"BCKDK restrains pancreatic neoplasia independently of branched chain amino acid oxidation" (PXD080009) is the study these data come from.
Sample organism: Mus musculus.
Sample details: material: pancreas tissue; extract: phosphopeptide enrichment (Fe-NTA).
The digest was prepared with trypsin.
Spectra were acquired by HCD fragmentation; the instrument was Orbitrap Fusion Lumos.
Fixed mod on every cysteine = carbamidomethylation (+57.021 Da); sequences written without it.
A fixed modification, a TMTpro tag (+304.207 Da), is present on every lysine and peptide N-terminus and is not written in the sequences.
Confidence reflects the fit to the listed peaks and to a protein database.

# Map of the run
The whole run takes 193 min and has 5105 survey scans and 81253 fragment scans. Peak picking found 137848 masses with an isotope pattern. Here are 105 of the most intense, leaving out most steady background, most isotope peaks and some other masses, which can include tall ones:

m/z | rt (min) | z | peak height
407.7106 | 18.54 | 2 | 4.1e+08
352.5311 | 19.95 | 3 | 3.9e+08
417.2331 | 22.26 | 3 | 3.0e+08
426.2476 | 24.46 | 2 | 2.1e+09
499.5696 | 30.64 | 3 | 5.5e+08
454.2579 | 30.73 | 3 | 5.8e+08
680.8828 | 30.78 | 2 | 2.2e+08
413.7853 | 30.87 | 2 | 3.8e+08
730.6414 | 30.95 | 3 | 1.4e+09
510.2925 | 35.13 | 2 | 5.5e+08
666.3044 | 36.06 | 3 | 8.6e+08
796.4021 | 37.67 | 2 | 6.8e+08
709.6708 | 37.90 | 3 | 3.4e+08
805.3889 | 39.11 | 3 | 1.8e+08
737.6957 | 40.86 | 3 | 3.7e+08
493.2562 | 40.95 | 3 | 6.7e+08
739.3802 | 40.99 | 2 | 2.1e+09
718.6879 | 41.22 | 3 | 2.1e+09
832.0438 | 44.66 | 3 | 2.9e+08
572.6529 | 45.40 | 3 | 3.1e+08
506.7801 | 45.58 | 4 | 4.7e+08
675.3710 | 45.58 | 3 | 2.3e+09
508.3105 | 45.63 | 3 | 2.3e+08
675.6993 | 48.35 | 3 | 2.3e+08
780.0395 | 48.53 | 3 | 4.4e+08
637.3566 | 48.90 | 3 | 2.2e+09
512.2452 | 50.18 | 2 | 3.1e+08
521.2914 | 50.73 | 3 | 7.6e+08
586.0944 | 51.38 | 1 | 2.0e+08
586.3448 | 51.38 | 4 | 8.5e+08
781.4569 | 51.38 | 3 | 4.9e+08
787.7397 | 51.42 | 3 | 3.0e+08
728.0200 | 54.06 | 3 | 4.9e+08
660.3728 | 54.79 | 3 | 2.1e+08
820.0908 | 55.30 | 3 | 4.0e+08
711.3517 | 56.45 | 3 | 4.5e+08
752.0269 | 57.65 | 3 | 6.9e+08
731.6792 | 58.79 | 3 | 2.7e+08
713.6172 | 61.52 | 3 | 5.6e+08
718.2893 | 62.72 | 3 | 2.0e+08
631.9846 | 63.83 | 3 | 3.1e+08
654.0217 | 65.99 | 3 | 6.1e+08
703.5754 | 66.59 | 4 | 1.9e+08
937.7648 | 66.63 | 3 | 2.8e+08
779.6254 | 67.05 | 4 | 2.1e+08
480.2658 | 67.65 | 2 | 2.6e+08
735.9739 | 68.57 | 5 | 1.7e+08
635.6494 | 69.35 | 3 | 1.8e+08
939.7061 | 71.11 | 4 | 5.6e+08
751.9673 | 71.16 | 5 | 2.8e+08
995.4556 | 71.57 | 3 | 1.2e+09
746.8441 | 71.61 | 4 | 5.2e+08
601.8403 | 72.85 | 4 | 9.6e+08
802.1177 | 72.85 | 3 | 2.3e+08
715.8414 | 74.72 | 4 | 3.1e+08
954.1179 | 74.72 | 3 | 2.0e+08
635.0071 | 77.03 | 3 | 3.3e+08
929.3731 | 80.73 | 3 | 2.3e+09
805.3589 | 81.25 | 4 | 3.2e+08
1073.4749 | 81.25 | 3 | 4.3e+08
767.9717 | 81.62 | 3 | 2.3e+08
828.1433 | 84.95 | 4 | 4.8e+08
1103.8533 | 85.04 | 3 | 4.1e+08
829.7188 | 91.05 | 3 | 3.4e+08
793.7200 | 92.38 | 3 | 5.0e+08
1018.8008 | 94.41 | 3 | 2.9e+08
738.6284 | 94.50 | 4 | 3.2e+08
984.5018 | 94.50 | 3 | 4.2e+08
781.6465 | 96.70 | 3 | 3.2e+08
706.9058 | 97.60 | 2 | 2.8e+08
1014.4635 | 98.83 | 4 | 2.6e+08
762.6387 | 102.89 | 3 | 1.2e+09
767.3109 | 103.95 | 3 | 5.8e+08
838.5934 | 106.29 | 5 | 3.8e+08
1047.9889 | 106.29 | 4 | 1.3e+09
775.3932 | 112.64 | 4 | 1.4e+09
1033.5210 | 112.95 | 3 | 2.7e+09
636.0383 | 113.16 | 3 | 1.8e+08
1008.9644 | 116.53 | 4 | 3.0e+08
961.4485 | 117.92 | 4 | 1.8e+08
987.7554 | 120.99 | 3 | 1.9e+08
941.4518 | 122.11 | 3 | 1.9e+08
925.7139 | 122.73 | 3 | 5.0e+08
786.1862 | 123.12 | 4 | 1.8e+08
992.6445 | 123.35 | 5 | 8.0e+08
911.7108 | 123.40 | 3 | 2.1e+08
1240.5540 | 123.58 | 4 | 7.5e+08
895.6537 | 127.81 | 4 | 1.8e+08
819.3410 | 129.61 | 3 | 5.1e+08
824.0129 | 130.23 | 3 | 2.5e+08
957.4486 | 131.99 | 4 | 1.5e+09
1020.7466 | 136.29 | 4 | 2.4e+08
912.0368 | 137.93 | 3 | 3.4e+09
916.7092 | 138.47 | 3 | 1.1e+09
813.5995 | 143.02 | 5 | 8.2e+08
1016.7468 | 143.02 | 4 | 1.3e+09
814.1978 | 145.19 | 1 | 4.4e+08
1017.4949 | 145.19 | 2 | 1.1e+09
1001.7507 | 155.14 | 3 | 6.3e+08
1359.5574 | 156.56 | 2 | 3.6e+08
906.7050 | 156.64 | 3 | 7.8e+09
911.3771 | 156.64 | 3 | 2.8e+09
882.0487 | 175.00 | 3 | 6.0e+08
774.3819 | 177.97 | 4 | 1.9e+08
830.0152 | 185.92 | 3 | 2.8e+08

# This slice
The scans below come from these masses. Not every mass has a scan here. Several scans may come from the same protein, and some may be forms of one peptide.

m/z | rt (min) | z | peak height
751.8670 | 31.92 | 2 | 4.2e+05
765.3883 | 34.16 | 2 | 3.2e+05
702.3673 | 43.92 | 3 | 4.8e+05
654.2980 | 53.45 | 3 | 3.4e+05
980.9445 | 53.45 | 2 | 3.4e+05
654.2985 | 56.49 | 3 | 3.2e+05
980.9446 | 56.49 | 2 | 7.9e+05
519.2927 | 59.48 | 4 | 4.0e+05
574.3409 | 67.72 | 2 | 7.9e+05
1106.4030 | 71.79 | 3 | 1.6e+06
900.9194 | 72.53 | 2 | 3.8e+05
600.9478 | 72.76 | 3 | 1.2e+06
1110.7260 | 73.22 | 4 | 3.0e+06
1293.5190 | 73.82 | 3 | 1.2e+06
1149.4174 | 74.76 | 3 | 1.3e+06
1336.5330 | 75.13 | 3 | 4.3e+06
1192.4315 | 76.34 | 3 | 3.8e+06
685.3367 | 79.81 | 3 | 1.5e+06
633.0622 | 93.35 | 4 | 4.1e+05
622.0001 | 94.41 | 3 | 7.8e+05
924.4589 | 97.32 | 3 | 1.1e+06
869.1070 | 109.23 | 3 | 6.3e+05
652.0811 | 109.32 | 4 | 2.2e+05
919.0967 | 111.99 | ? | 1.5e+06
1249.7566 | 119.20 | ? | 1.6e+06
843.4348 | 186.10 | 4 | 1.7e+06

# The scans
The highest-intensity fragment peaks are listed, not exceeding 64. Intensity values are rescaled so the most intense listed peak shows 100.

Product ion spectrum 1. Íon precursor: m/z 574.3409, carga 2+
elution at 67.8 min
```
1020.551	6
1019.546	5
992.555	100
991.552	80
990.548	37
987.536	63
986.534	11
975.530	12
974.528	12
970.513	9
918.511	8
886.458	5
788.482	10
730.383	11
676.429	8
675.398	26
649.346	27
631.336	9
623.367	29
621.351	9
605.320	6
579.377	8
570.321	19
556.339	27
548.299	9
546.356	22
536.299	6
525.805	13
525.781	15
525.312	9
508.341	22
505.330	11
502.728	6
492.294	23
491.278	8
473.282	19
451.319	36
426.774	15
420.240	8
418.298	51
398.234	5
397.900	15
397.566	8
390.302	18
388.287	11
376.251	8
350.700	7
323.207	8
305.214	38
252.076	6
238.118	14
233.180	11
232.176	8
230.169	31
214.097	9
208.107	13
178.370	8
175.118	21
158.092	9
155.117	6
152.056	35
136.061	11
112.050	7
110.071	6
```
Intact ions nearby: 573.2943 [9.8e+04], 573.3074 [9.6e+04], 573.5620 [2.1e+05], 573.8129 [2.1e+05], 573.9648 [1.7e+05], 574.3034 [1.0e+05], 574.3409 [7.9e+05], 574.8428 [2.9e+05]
Assignments: 418.30 = b1 | 305.21 = whole tag | 675.40 = b3 | 546.36 = b2 | 175.12 = y1 | 473.28 = y4 | 390.30 = a1 | 730.38 = y6 | 788.48 = b4 | 158.09 = y1-NH3
Proposed peptides:
1. LQELQGR, probability 0.90

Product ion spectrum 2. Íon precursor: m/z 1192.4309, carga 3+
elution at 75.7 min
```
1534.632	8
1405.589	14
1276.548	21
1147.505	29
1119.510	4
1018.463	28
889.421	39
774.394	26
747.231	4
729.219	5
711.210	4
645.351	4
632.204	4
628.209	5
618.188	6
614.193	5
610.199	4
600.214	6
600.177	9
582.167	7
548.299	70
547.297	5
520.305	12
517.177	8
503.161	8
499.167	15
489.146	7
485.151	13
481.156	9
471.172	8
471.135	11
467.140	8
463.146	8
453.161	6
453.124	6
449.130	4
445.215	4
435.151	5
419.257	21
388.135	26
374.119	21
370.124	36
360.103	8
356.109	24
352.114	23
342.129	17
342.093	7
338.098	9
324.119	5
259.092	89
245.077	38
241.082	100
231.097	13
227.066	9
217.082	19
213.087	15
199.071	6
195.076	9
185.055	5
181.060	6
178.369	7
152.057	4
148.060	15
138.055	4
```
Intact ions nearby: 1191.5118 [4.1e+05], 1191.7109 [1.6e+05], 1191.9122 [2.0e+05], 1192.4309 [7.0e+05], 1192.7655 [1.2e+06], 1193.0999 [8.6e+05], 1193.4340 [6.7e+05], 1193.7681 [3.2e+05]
Assignments: 259.09 = y2-H2O | 548.30 = b2 | 889.42 = b5 | 245.08 = int ED | 370.12 = int EEE-H2O | 1147.51 = b7 | 1018.46 = b6 | 388.14 = int EEE | 774.39 = b4 | 374.12 = y3-H2O | 1276.55 = b8 | 419.26 = b1 | 217.08 = int ED-CO | 342.13 = int PED | 148.06 = y1 | 1405.59 = b9 | 520.31 = a2 | 227.07 = int ED-H2O | 517.18 = int EEEE | 360.10 = int EDD | 471.17 = int EPED | 1534.63 = b10 | 503.16 = y4-H2O | 342.09 = int EDD-H2O | 489.15 = int EEDD | 600.21 = int PEDEE | 324.12 = int PED-H2O | 1119.51 = a7 | 632.20 = y5-H2O | 645.35 = b3
Proposed peptides:
1. NEPEDEEEEEEEEEEEDDEEEEEDEE, probability 0.90

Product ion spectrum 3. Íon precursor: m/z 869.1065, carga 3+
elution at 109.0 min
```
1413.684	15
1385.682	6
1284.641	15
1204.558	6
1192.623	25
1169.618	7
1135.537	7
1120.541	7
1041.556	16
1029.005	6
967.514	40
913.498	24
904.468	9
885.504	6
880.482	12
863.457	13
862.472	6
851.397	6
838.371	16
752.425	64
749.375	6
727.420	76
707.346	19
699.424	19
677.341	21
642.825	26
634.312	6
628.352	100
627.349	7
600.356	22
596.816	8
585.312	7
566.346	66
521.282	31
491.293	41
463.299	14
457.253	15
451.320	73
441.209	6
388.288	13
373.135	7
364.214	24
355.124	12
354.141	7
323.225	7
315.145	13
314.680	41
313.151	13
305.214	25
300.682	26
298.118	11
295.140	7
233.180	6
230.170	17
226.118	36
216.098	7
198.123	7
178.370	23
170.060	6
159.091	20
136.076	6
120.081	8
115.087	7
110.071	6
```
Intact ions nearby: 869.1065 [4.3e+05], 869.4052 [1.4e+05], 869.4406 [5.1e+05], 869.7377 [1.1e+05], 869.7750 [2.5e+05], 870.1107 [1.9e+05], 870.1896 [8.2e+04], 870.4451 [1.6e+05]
Assignments: 628.35 = b2 | 727.42 = b3 | 451.32 = y1 | 566.35 = y2 | 752.43 = y3 | 491.29 = b1 | 314.68 = b2²⁺ | 967.51 = y5 | 226.12 = int PQ | 521.28 = b5²⁺ | 642.83 = b7²⁺ | 305.21 = whole tag | 1192.62 = y7 | 364.21 = b3²⁺ | 913.50 = b4 | 600.36 = a2 | 159.09 = imm W | 699.42 = a3 | 707.35 = b8²⁺ | 1041.56 = b5 | 1284.64 = b7 | 1413.68 = b8 | 457.25 = b4²⁺ | 463.30 = a1 | 313.15 = int PQS | 863.46 = y4-NH3 | 315.15 = int WQ | 355.12 = int QDE-H2O | 880.48 = y4 | 596.82 = y7²⁺ | 295.14 = int PQS-H2O | 585.31 = b6²⁺ | 198.12 = int PQ-CO | 1169.62 = b6 | 373.14 = int QDE | 216.10 = int QS | 441.21 = int PQSQ | 1385.68 = a8 | 634.31 = b7-NH3²⁺ | 110.07 = imm H | 885.50 = a4 | 862.47 = y4-H2O
Proposed peptides:
1. WHVWQQDEPQSQWDK, probability 0.99

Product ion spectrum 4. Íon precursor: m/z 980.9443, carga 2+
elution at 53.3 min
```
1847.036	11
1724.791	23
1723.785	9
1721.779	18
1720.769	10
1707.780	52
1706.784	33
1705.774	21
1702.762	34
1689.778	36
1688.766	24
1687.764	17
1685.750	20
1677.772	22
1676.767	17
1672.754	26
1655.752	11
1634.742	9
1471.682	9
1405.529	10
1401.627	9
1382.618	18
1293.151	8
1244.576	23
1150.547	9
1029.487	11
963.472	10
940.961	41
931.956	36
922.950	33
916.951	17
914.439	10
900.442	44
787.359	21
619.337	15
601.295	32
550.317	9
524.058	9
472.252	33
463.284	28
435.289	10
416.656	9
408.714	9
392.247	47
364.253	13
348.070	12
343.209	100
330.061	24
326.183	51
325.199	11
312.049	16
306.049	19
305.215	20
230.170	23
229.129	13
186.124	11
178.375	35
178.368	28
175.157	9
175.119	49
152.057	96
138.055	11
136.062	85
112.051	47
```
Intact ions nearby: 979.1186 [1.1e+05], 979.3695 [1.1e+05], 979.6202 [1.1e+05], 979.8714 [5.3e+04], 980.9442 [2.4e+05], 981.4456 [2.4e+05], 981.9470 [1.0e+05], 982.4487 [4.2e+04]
Assignments: 343.21 = y3 | 326.18 = y3-NH3 | 175.12 = y1 | 392.25 = b1 | 900.44 = y8 | 931.96 = precursor-H3PO4²⁺ | 472.25 = y4 | 601.30 = y5 | 463.28 = b2 | 1244.58 = y11 | 787.36 = y7 | 305.22 = whole tag | 619.34 = b4-H3PO4 | 364.25 = a1 | 229.13 = y2-NH3 | 1029.49 = y9 | 325.20 = y3-H2O | 963.47 = b7-H3PO4 | 435.29 = a2 | 550.32 = b3
Proposed peptides:
1. SASS[+79.9663]SQELGEEEPAR, probability 0.98

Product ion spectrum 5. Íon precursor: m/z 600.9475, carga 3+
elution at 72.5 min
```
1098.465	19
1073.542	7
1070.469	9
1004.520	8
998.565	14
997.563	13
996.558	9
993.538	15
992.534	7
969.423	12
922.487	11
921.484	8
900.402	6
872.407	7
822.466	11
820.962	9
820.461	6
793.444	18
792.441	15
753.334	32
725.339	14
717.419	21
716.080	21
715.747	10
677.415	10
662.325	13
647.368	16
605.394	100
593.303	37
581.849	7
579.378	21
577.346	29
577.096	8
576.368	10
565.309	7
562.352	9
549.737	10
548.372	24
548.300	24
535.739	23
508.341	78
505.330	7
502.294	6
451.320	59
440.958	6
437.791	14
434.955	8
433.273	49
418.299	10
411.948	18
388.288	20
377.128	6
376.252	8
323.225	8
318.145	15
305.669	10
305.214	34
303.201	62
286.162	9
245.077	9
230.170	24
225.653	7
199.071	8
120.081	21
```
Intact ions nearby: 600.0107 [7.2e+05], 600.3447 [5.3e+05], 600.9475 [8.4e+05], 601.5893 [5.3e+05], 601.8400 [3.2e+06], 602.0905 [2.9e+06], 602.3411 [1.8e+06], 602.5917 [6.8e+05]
Assignments: 605.39 = y3 | 508.34 = y2 | 303.20 = y3²⁺ | 451.32 = y1 | 433.27 = b1 | 593.30 = b2 | 305.21 = whole tag | 753.33 = b3 | 120.08 = imm F | 1098.47 = b6-H3PO4 | 725.34 = a3 | 969.42 = b5-H3PO4 | 565.31 = a2 | 872.41 = a4 | 900.40 = b4
Proposed peptides:
1. QCCFS[+79.9663]EPGK, probability 0.99
Probably co-isolated: ISATDEAQVQK [z=3] - 505.33 = b2 | 576.37 = b3 | 579.38 = y2 | 677.42 = b4 | 792.44 = b5 | 921.48 = b6

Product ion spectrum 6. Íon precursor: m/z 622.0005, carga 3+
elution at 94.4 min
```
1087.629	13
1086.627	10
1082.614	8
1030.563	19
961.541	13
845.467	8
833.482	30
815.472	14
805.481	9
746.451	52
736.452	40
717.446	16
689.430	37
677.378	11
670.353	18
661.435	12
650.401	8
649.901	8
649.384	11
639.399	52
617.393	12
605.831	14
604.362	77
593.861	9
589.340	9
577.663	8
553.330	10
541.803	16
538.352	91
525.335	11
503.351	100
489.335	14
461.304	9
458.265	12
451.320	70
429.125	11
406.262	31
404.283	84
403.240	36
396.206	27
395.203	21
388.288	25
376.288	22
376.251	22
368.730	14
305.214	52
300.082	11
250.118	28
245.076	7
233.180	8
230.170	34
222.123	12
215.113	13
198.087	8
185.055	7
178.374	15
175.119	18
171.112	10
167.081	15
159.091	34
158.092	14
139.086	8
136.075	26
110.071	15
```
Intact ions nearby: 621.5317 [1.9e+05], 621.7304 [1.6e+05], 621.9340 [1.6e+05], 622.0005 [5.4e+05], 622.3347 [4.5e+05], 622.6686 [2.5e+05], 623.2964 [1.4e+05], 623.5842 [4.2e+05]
Assignments: 503.35 = b2 | 538.35 = y2 | 404.28 = b1 | 451.32 = y1 | 746.45 = b4 | 305.21 = whole tag | 639.40 = y3 | 736.45 = y4 | 689.43 = b3 | 403.24 = y5-H3PO4²⁺ | 159.09 = imm W | 833.48 = b5 | 376.29 = a1 | 1030.56 = b7-H3PO4 | 815.47 = b5-H2O | 368.73 = y4²⁺ | 961.54 = b6 | 661.44 = a3 | 805.48 = y5-H3PO4 | 589.34 = precursor-H3PO4³⁺
Proposed peptides:
1. VVWGSQS[+79.9663]PTSK, probability 0.99

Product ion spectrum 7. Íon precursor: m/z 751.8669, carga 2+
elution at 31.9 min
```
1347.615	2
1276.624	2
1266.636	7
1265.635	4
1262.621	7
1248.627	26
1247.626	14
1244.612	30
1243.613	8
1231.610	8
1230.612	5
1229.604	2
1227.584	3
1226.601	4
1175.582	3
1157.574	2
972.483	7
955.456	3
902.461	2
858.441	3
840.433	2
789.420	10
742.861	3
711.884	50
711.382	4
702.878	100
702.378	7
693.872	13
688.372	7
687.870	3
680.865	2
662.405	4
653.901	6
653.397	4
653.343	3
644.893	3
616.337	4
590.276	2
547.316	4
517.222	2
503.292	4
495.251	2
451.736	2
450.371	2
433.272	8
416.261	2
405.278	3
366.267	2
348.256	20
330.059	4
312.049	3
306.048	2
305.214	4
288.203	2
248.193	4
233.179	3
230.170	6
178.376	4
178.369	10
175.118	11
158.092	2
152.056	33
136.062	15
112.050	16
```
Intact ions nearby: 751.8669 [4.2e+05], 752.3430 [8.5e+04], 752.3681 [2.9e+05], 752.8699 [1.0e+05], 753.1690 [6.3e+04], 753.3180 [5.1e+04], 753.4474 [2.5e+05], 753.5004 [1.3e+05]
Assignments: 702.88 = precursor-H3PO4²⁺ | 175.12 = y1 | 789.42 = y7 | 433.27 = b1 | 972.48 = y9-H3PO4 | 688.37 = y6 | 616.34 = b3-H3PO4 | 547.32 = b2 | 305.21 = whole tag | 503.29 = y4 | 858.44 = y8-H3PO4 | 742.86 = precursor-H2O²⁺ | 405.28 = a1 | 288.20 = y2 | 416.26 = y3 | 158.09 = y1-NH3 | 902.46 = b6-H3PO4
Proposed peptides:
1. QNS[+79.9663]TGQSQIR, probability 0.99

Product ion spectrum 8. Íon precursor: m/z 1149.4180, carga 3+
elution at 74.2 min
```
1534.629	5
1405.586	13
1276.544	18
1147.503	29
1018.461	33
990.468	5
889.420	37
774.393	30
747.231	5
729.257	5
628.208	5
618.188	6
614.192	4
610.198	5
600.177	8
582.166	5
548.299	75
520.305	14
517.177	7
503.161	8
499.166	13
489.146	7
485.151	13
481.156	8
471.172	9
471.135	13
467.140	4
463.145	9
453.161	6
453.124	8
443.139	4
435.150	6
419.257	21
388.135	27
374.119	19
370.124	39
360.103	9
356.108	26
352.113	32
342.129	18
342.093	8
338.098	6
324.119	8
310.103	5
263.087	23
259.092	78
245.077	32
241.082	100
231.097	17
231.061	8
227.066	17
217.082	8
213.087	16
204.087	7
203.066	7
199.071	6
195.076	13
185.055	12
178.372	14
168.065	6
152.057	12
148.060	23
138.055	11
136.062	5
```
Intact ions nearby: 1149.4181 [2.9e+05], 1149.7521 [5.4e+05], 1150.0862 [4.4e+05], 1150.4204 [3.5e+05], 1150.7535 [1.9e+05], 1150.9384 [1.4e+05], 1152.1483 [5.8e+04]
Compared with scan 2, this peptide measures about 129.04 Da lighter. Recurring here: that scan's b4, b5, b6, b7, b8, b9, b10 and y1.
Assignments: 548.30 = b2 | 370.12 = int EEE-H2O | 889.42 = b5 | 1018.46 = b6 | 245.08 = y2-H2O | 774.39 = b4 | 1147.50 = b7 | 388.14 = int EEE | 148.06 = y1 | 263.09 = y2 | 419.26 = b1 | 374.12 = y3-H2O | 1276.54 = b8 | 342.13 = int PED | 520.31 = a2 | 1405.59 = b9 | 360.10 = int EDD | 471.17 = int EPED | 503.16 = y4-H2O | 342.09 = int EDD-H2O | 324.12 = int PED-H2O | 489.15 = int EEDD | 517.18 = int EEEE | 1534.63 = b10 | 729.26 = int PEDEEE | 990.47 = a6
Proposed peptides:
1. NEPEDEEEEEEEEEEEDDEEEEEDE, probability 0.90

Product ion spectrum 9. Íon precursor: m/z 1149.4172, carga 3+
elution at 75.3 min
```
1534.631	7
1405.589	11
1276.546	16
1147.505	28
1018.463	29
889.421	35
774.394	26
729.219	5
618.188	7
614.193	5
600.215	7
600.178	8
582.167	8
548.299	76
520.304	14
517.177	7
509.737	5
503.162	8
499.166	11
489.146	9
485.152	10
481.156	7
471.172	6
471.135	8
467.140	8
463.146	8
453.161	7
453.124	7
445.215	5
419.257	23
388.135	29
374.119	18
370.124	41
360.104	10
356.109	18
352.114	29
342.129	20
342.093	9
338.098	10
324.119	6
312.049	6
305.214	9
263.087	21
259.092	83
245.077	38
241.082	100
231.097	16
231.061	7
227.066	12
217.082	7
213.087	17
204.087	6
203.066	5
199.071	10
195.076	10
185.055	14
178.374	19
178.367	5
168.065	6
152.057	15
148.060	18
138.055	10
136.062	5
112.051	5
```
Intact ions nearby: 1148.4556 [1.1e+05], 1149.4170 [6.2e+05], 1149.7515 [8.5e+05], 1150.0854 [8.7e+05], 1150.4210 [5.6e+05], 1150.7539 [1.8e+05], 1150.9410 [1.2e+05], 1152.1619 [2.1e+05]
The same precursor as scan 8. The peaks in common include scan 8's b5, b6, b7, b8, b9, b10, y1 and y2.
Assignments: 548.30 = b2 | 370.12 = int EEE-H2O | 245.08 = y2-H2O | 889.42 = b5 | 1018.46 = b6 | 388.14 = int EEE | 1147.51 = b7 | 774.39 = b4 | 419.26 = b1 | 263.09 = y2 | 342.13 = int PED | 374.12 = y3-H2O | 148.06 = y1 | 1276.55 = b8 | 520.30 = a2 | 1405.59 = b9 | 360.10 = int EDD | 342.09 = int EDD-H2O | 489.15 = int EEDD | 305.21 = whole tag | 503.16 = y4-H2O | 517.18 = int EEEE | 1534.63 = b10 | 600.22 = int PEDEE | 471.17 = int EPED | 324.12 = int PED-H2O
Proposed peptides:
1. NEPEDEEEEEEEEEEEDDEEEEEDE, probability 0.90

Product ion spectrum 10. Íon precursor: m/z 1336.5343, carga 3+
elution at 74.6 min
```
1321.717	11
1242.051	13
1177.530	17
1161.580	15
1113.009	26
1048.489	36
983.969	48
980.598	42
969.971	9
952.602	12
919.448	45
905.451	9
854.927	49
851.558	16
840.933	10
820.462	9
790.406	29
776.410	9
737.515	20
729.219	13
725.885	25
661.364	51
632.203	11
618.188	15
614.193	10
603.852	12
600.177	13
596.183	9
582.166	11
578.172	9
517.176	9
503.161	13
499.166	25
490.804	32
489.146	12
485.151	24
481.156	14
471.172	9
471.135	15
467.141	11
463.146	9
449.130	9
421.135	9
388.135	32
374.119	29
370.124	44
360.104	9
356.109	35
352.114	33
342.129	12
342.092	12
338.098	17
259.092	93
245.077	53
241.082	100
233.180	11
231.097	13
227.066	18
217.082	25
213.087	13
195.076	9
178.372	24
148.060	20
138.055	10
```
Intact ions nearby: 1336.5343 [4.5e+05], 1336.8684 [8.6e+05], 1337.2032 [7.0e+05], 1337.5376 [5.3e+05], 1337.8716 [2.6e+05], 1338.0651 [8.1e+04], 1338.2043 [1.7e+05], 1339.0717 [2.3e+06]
Against scan 2, this peptide measures about 432.31 Da heavier. Recurring here: that scan's y1. Shifted by that mass: that scan's b1 to 851.56 (b2 here), b2 to 980.60 (b3 here), b5 to 1321.72 (b6 here).
Assignments: 259.09 = y2-H2O | 245.08 = int ED | 661.36 = b6²⁺ | 854.93 = b9²⁺ | 983.97 = b11²⁺ | 919.45 = b10²⁺ | 370.12 = int EEE-H2O | 980.60 = b3 | 1048.49 = b12²⁺ | 490.80 = b3²⁺ | 388.14 = int EEE | 374.12 = y3-H2O | 790.41 = b8²⁺ | 1113.01 = b13²⁺ | 725.89 = b7²⁺ | 217.08 = int ED-CO | 148.06 = y1 | 737.52 = b1 | 227.07 = int ED-H2O | 1177.53 = b14²⁺ | 851.56 = b2 | 503.16 = y4-H2O | 1242.05 = b15²⁺ | 603.85 = b5²⁺ | 489.15 = int EEDD | 952.60 = a3 | 342.09 = int EDD-H2O | 342.13 = int PED | 632.20 = y5-H2O | 1321.72 = b6 | 517.18 = int EEEE | 360.10 = int EDD | 471.17 = int EPED
Proposed peptides:
1. KNEPEDEEEEEEEEEEEDDEEEEEDEE, probability 0.99

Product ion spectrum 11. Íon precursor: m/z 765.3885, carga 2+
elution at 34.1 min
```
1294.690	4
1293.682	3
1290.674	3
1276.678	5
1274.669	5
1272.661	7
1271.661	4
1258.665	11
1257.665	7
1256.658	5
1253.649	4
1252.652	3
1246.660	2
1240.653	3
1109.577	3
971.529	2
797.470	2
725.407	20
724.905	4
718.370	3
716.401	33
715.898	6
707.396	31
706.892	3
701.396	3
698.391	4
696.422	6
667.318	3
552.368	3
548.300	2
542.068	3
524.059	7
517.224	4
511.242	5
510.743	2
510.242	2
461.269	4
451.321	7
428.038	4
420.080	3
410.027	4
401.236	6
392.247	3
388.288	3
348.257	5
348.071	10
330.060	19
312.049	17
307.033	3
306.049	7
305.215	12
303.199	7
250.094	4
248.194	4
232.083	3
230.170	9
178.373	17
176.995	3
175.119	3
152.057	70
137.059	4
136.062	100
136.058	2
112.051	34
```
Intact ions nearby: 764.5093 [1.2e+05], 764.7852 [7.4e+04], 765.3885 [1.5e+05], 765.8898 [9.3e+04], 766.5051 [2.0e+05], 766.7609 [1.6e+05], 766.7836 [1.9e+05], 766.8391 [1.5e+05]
Assignments: 716.40 = precursor-H3PO4²⁺ | 305.22 = whole tag | 451.32 = y1 | 696.42 = y4 | 461.27 = b2-H3PO4 | 552.37 = y2 | 392.25 = b1 | 548.30 = b3-H3PO4 | 971.53 = y7 | 797.47 = y5
Proposed peptides:
1. SS[+79.9663]SSTGSTK, probability 0.80

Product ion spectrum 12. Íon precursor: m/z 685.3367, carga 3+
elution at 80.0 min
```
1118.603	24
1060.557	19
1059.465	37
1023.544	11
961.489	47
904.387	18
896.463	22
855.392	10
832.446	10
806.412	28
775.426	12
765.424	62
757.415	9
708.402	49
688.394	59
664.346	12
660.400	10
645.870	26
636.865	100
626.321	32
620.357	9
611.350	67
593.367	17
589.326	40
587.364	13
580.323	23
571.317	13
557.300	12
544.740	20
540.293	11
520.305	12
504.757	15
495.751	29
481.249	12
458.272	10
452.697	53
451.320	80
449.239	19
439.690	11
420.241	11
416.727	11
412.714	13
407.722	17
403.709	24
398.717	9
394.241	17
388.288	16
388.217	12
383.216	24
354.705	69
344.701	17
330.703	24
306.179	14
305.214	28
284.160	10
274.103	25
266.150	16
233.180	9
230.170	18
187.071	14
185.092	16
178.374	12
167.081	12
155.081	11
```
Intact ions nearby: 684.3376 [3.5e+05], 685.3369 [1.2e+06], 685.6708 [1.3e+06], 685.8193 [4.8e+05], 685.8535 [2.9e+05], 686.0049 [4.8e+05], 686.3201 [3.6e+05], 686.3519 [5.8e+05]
Assignments: 451.32 = y1 | 354.71 = y3²⁺ | 611.35 = y2 | 765.42 = y4 | 688.39 = b4-H3PO4 | 708.40 = y3 | 961.49 = b7-H3PO4 | 589.33 = b3-H3PO4 | 1059.47 = b7 | 305.21 = whole tag | 274.10 = int SGE | 383.22 = y4²⁺ | 896.46 = y5 | 1060.56 = b8-H3PO4 | 187.07 = int GE | 306.18 = y2²⁺ | 775.43 = b5-H3PO4 | 520.31 = b2 | 155.08 = int GP | 832.45 = b6-H3PO4 | 855.39 = b5-H2O
Proposed peptides:
1. SQS[+79.9663]VSGEVMGPCK, probability 0.98

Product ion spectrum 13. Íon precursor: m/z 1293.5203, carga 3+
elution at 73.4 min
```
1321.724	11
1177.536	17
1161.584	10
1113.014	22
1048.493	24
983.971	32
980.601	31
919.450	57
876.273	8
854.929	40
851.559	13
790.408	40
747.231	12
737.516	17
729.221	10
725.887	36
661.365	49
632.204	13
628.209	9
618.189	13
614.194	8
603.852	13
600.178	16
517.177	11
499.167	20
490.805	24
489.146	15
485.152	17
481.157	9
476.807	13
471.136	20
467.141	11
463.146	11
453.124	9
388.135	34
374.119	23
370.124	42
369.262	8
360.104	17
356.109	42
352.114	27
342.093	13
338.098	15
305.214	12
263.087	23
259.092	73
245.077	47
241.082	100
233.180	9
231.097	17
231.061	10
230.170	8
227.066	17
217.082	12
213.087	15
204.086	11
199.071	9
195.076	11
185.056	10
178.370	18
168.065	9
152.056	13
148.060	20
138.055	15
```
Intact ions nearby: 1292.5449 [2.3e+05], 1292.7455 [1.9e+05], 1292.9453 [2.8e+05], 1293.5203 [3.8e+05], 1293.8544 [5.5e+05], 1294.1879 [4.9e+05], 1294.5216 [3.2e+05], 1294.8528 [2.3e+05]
Relative to scan 10, this peptide measures about 129.04 Da lighter. Recurring here: that scan's b8²⁺, b9²⁺, b10²⁺, b11²⁺, b12²⁺, b13²⁺, b14²⁺ and y1.
Assignments: 241.08 = int EE-H2O | 259.09 = int EE | 919.45 = b10²⁺ | 661.37 = b6²⁺ | 245.08 = y2-H2O | 370.12 = int EEE-H2O | 790.41 = b8²⁺ | 854.93 = b9²⁺ | 725.89 = b7²⁺ | 388.14 = int EEE | 983.97 = b11²⁺ | 980.60 = b3 | 1048.49 = b12²⁺ | 490.81 = b3²⁺ | 263.09 = y2 | 374.12 = y3-H2O | 1113.01 = b13²⁺ | 148.06 = y1 | 231.10 = int EE-CO | 360.10 = int EDD | 1177.54 = b14²⁺ | 737.52 = b1 | 489.15 = int EEDD | 851.56 = b2 | 603.85 = b5²⁺ | 342.09 = int EDD-H2O | 632.20 = y5-H2O | 305.21 = whole tag | 1321.72 = b6 | 517.18 = int EEEE | 231.06 = int DD | 369.26 = b1²⁺
Proposed peptides:
1. KNEPEDEEEEEEEEEEEDDEEEEEDE, probability 0.99

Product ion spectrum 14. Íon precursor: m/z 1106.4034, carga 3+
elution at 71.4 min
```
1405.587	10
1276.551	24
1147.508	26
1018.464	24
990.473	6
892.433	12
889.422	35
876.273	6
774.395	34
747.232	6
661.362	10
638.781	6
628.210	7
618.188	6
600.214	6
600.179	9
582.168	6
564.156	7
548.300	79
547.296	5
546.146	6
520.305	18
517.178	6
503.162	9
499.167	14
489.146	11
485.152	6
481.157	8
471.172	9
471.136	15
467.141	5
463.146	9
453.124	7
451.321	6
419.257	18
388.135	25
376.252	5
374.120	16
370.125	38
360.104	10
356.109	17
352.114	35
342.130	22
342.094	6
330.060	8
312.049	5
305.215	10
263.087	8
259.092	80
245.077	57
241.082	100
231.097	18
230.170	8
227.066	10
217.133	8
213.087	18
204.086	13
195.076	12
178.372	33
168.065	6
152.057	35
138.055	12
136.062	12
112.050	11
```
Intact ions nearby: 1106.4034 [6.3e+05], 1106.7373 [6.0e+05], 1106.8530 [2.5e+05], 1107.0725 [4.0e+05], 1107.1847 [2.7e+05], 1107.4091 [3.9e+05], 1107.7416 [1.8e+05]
Against scan 9, this peptide measures about 129.04 Da lighter. The peaks in common include that scan's b1, b2, b4, b5, b6, b7, b8 and b9.
Assignments: 548.30 = b2 | 245.08 = y2-H2O | 370.13 = int EEE-H2O | 889.42 = b5 | 774.40 = b4 | 1147.51 = b7 | 388.14 = int EEE | 1018.46 = b6 | 1276.55 = b8 | 342.13 = int PED | 520.31 = a2 | 419.26 = b1 | 374.12 = y3-H2O | 489.15 = int EEDD | 360.10 = int EDD | 1405.59 = b9 | 305.22 = whole tag | 471.17 = int EPED | 503.16 = y4-H2O | 263.09 = y2 | 600.21 = int PEDEE | 342.09 = int EDD-H2O | 876.27 = y7-H2O | 517.18 = int EEEE | 990.47 = a6
Proposed peptides:
1. NEPEDEEEEEEEEEEEDDEEEEED, probability 0.90

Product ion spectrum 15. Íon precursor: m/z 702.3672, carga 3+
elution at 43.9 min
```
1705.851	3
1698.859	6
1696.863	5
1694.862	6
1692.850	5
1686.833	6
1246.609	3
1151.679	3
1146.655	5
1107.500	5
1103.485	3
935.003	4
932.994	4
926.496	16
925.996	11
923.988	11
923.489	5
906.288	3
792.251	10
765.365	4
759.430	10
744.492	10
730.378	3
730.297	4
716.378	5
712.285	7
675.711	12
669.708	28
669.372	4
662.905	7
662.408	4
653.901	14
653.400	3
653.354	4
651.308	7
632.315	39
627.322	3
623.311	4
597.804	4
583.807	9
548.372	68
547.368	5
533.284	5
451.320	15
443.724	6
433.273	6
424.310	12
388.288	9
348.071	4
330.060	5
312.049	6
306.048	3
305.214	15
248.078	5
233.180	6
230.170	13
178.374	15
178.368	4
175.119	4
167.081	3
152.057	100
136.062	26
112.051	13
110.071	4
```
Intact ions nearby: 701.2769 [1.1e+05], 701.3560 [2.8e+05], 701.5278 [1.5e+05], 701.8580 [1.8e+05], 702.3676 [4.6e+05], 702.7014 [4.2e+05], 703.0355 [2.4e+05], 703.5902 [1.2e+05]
Assignments: 548.37 = y2 | 632.32 = b9-H3PO4²⁺ | 669.71 = precursor-H3PO4³⁺ | 305.21 = whole tag | 451.32 = y1 | 744.49 = y4 | 433.27 = b1 | 533.28 = b7²⁺ | 597.80 = b8²⁺ | 730.38 = b11-H3PO4²⁺
Proposed peptides:
1. QQSSSSRES[+79.9663]PVPK, probability 0.98

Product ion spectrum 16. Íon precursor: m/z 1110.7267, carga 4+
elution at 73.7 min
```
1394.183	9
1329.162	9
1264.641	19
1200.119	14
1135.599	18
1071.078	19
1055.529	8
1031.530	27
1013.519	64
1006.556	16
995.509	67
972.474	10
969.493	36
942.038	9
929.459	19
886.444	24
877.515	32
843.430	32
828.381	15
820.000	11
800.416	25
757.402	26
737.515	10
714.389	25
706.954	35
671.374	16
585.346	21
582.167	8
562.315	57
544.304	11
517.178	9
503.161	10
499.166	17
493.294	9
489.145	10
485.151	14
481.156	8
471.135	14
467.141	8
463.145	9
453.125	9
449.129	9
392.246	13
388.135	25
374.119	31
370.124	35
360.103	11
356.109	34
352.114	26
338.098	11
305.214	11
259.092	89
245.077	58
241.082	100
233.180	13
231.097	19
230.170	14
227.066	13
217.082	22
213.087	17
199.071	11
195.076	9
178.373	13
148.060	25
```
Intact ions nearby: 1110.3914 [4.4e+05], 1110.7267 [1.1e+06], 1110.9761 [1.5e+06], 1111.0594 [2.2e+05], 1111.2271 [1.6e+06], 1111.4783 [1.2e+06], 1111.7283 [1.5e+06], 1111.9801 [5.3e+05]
Compared with scan 10, the neutral mass is about 432.30 Da heavier. The peaks in common include scan 10's b1 and y1. Shifted by that mass, divided by the ion's charge: that scan's b3²⁺ to 706.95 (b4²⁺ here), b5²⁺ to 820.00 (b6²⁺ here), b6²⁺ to 877.52 (b7²⁺ here), b7²⁺ to 942.04 (b8²⁺ here), b8²⁺ to 1006.56 (b9²⁺ here).
Assignments: 259.09 = y2-H2O | 370.12 = int EEE-H2O | 706.95 = b4²⁺ | 843.43 = b13³⁺ | 877.52 = b7²⁺ | 374.12 = y3-H2O | 757.40 = b11³⁺ | 388.14 = int EEE | 800.42 = b12³⁺ | 714.39 = b10³⁺ | 148.06 = y1 | 886.44 = b14³⁺ | 585.35 = b7³⁺ | 1264.64 = b13²⁺ | 929.46 = b15³⁺ | 1071.08 = b10²⁺ | 1135.60 = b11²⁺ | 1006.56 = b9²⁺ | 671.37 = b9³⁺ | 1200.12 = b12²⁺ | 305.21 = whole tag | 360.10 = int EDD | 820.00 = b6²⁺ | 503.16 = y4-H2O | 972.47 = b16³⁺ | 737.52 = b1 | 489.15 = int EEDD | 942.04 = b8²⁺ | 517.18 = int EEEE | 1329.16 = b14²⁺
Proposed peptides:
1. KKNEPEDEEEEEEEEEEEDDEEEEEDEE, probability 0.99

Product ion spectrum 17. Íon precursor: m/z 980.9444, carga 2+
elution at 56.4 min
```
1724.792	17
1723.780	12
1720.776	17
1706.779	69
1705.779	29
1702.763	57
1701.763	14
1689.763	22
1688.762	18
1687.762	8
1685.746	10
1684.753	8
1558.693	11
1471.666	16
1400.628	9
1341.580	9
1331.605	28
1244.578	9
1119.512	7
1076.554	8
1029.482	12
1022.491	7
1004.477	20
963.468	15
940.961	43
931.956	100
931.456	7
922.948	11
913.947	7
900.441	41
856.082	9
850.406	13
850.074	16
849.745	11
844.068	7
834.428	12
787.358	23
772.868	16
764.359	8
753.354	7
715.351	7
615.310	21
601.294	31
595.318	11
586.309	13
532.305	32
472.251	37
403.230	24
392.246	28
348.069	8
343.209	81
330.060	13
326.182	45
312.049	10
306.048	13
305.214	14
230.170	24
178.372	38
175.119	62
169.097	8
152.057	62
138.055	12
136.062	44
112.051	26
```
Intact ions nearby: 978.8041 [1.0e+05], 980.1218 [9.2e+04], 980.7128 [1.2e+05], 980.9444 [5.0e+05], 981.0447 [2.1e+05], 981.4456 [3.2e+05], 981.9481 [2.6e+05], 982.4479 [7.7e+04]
The same precursor as scan 4, but 3 min later. A modification may sit on another residue here, which would move the fragments between the two sites. Recurring here: scan 4's y1, y3, y4, y5, y7, y8, y9 and y11.
Assignments: 931.96 = precursor-H3PO4²⁺ | 343.21 = y3 | 175.12 = y1 | 326.18 = y3-NH3 | 900.44 = y8 | 472.25 = y4 | 532.31 = b3-H3PO4 | 601.29 = y5 | 392.25 = b1 | 1331.61 = y12 | 787.36 = y7 | 1471.67 = y14-H3PO4 | 963.47 = b7-H3PO4 | 305.21 = whole tag | 1029.48 = y9 | 834.43 = b6-H3PO4 | 1400.63 = y13-H3PO4 | 1244.58 = y11 | 169.10 = int PA | 1076.55 = b8-H3PO4
Proposed peptides:
1. SAS[+79.9663]SSQELGEEEPAR, probability 0.98

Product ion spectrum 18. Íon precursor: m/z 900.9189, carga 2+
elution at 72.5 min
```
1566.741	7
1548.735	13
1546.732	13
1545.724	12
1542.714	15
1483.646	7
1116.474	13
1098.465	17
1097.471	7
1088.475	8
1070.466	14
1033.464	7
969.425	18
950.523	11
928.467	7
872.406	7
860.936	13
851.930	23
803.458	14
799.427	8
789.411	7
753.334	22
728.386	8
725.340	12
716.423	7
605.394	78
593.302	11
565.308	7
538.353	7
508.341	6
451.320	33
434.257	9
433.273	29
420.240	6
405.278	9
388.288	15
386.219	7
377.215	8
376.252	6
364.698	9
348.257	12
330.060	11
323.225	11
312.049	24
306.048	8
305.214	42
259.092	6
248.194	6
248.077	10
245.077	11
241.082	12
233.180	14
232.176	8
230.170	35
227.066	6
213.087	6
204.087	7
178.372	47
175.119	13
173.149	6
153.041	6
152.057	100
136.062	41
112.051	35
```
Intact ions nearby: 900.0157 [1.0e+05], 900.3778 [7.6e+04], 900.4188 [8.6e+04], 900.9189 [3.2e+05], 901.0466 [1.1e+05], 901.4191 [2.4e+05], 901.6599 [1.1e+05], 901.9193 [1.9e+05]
Same neutral mass as scan 5, in a different charge state and at about the same time. Shared peaks include scan 5's b1, b2, b3, y1, y2 and y3.
Assignments: 605.39 = y3 | 305.21 = whole tag | 451.32 = y1 | 433.27 = b1 | 851.93 = precursor-H3PO4²⁺ | 753.33 = b3 | 969.43 = b5-H3PO4 | 1098.47 = b6-H3PO4 | 803.46 = y5-H3PO4 | 725.34 = a3 | 950.52 = y6-H3PO4 | 593.30 = b2 | 405.28 = a1 | 565.31 = a2 | 716.42 = y4-H2O | 508.34 = y2
Proposed peptides:
1. QCCFS[+79.9663]EPGK, probability 0.99

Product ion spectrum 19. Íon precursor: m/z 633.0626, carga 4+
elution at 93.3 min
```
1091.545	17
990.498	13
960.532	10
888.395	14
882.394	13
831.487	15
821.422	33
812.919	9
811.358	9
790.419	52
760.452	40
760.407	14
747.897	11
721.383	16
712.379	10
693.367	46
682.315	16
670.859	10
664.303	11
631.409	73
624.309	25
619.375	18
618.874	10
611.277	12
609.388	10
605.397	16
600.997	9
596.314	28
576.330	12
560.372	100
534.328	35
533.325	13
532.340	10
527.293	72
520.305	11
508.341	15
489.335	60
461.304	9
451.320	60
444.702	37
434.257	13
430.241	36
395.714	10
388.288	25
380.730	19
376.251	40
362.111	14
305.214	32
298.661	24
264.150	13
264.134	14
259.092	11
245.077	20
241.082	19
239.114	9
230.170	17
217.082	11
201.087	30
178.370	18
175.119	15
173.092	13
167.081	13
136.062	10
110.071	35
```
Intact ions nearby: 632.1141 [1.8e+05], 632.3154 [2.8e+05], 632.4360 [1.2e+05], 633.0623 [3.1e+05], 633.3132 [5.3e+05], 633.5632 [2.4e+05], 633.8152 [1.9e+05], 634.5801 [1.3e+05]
Assignments: 560.37 = b3 | 631.41 = b4 | 527.29 = y5 | 489.34 = b2 | 790.42 = y8-H3PO4 | 693.37 = y7-H3PO4 | 376.25 = b1 | 760.45 = b5 | 444.70 = y8²⁺ | 430.24 = y4 | 110.07 = imm H | 821.42 = b14²⁺ | 305.21 = whole tag | 201.09 = int AE | 596.31 = y6-H3PO4 | 298.66 = y6-H3PO4²⁺ | 1091.55 = y11-H3PO4 | 721.38 = b12²⁺ | 175.12 = y1 | 831.49 = b6 | 362.11 = int PPS[+79.9663] | 888.40 = y8 | 173.09 = int AT | 264.15 = y5²⁺ | 990.50 = y10-H3PO4 | 747.90 = b13-H2O²⁺ | 712.38 = b12-H2O²⁺ | 395.71 = y8-H3PO4²⁺ | 960.53 = b7 | 670.86 = b11²⁺ | 239.11 = int HT
Proposed peptides:
1. ALAAEAEATAHTAEPPS[+79.9663]PPASR, probability 0.99

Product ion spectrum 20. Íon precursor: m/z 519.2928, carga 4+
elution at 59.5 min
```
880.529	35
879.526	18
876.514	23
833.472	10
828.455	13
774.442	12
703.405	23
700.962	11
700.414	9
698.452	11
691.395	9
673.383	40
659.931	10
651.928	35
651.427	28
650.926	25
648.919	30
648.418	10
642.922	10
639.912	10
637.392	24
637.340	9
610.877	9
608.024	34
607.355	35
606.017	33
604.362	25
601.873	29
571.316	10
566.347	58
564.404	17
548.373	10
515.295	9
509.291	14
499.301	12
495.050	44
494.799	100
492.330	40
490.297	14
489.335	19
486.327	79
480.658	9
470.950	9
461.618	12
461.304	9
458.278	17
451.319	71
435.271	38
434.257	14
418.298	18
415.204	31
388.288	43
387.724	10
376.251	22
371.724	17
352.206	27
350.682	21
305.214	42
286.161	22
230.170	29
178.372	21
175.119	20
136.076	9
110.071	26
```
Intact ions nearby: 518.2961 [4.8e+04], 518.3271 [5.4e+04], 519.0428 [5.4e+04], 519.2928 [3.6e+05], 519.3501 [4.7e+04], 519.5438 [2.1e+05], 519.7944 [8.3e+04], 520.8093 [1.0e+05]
Assignments: 494.80 = precursor-H3PO4⁴⁺ | 451.32 = y1 | 566.35 = y2 | 495.05 = precursor-H3PO4⁴⁺ isotope | 305.21 = whole tag | 673.38 = b4-H3PO4 | 435.27 = y6³⁺ | 601.87 = b6-H3PO4²⁺ | 352.21 = y3²⁺ | 110.07 = imm H | 604.36 = b3 | 637.39 = b7-H3PO4²⁺ | 703.41 = y3 | 376.25 = b1 | 489.34 = b2 | 774.44 = y4 | 387.72 = y4²⁺
Proposed peptides:
1. ALDS[+79.9663]PKAHDK, probability 0.99

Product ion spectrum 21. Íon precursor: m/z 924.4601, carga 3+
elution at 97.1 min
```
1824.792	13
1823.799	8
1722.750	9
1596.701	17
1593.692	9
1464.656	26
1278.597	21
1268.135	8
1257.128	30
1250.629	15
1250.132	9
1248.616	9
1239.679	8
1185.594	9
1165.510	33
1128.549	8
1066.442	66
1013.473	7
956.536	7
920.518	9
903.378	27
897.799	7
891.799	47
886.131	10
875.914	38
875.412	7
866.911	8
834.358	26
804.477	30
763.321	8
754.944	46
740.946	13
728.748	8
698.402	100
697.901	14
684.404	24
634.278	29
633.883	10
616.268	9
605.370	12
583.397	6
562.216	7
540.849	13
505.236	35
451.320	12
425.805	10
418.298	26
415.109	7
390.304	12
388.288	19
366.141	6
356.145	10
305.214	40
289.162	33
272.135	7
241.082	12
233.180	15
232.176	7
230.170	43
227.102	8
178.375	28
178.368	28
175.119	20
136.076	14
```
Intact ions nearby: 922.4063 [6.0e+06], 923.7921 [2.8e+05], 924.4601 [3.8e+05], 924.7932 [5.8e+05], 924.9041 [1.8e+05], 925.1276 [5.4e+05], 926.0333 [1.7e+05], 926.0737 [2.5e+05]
Assignments: 698.40 = b7²⁺ | 1066.44 = y9-H3PO4 | 891.80 = precursor-H3PO4³⁺ | 754.94 = b8²⁺ | 305.21 = whole tag | 505.24 = y4 | 1165.51 = y10-H3PO4 | 289.16 = y2 | 804.48 = b9²⁺ | 634.28 = y5 | 903.38 = y8-H3PO4 | 418.30 = b1 | 834.36 = y7 | 1464.66 = y13-H3PO4 | 1278.60 = y11-H3PO4 | 175.12 = y1 | 1250.63 = b17-H3PO4²⁺ isotope | 136.08 = imm Y | 1824.79 = y16-H3PO4 isotope | 540.85 = b4²⁺ | 390.30 = a1 | 605.37 = b5²⁺ | 633.88 = b6²⁺ | 425.81 = b2²⁺ | 1722.75 = y15-H3PO4 | 616.27 = y5-H2O | 920.52 = b11-H3PO4²⁺ | 1593.69 = y14-H3PO4 | 1250.13 = b17-H3PO4²⁺ | 1823.80 = y16-H3PO4 | 763.32 = y6 | 1128.55 = y17-H3PO4²⁺ | 272.14 = y2-NH3
Proposed peptides:
1. LKTEEGEIVYS[+79.9663]AEESENR, probability 0.99

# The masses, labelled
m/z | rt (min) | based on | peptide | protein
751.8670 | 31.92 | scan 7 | QNS[+79.9663]TGQSQIR | Rasal2
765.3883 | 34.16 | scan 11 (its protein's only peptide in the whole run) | SS[+79.9663]SSTGSTK (uncertain) | Espin (Q9QY28), if the peptide is right (rests on one peptide)
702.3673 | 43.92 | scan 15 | QQSSSSRES[+79.9663]PVPK | Rasal2
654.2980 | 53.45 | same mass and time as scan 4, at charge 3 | SASS[+79.9663]SQELGEEEPAR | Shroom1
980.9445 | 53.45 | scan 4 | SASS[+79.9663]SQELGEEEPAR | Shroom1
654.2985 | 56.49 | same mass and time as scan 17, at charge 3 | SAS[+79.9663]SSQELGEEEPAR | Shroom1
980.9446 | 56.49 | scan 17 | SAS[+79.9663]SSQELGEEEPAR | Shroom1
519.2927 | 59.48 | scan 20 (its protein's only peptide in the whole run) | ALDS[+79.9663]PKAHDK | Shroom4 (rests on one peptide)
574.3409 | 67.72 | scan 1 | LQELQGR | Apoa1 (or a close relative)
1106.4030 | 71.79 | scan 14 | NEPEDEEEEEEEEEEEDDEEEEED | Hmgb2
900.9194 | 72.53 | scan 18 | QCCFS[+79.9663]EPGK | Shroom1
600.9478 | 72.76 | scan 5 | QCCFS[+79.9663]EPGK | Shroom1
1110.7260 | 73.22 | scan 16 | KKNEPEDEEEEEEEEEEEDDEEEEEDEE | Hmgb2
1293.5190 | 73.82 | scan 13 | KNEPEDEEEEEEEEEEEDDEEEEEDE | Hmgb2
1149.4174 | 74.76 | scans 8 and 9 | NEPEDEEEEEEEEEEEDDEEEEEDE | Hmgb2
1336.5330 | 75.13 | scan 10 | KNEPEDEEEEEEEEEEEDDEEEEEDEE | Hmgb2
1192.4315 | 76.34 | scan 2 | NEPEDEEEEEEEEEEEDDEEEEEDEE | Hmgb2
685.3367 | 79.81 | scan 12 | SQS[+79.9663]VSGEVMGPCK | Shroom1
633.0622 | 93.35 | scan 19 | ALAAEAEATAHTAEPPS[+79.9663]PPASR | Shroom1
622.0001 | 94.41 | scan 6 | VVWGSQS[+79.9663]PTSK | Shroom1
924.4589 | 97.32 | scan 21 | LKTEEGEIVYS[+79.9663]AEESENR | Hnrnpll
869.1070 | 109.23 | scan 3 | WHVWQQDEPQSQWDK | Apoa1
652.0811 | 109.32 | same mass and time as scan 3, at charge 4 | WHVWQQDEPQSQWDK | Apoa1
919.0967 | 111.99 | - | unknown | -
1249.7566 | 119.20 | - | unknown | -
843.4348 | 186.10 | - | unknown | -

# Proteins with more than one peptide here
- Scans 1 and 3: 2 peptides of Apolipoprotein A-I (Apoa1, Q00623). These scans cover residues 19-33 and 157-163 of its 264 residues. 1 of the peptides could also come from a close relative.
- Scans 2, 8, 9, 10, 13, 14 and 16: 6 peptides of High mobility group protein B2 (Hmgb2, P30681). These scans cover residues 183-210 of its 210 residues.
- Scans 4, 5, 6, 12, 17, 18 and 19: 5 peptides of Protein Shroom1 (Shroom1, Q5SX79). These scans cover residues 65-75, 117-138, 186-200, 220-228 and 291-303 of its 823 residues.
- Scans 7 and 15: 2 peptides of RAS protein activator like 2 (Rasal2, E9PW37). These scans cover residues 1009-1018 and 1067-1079 of its 1286 residues.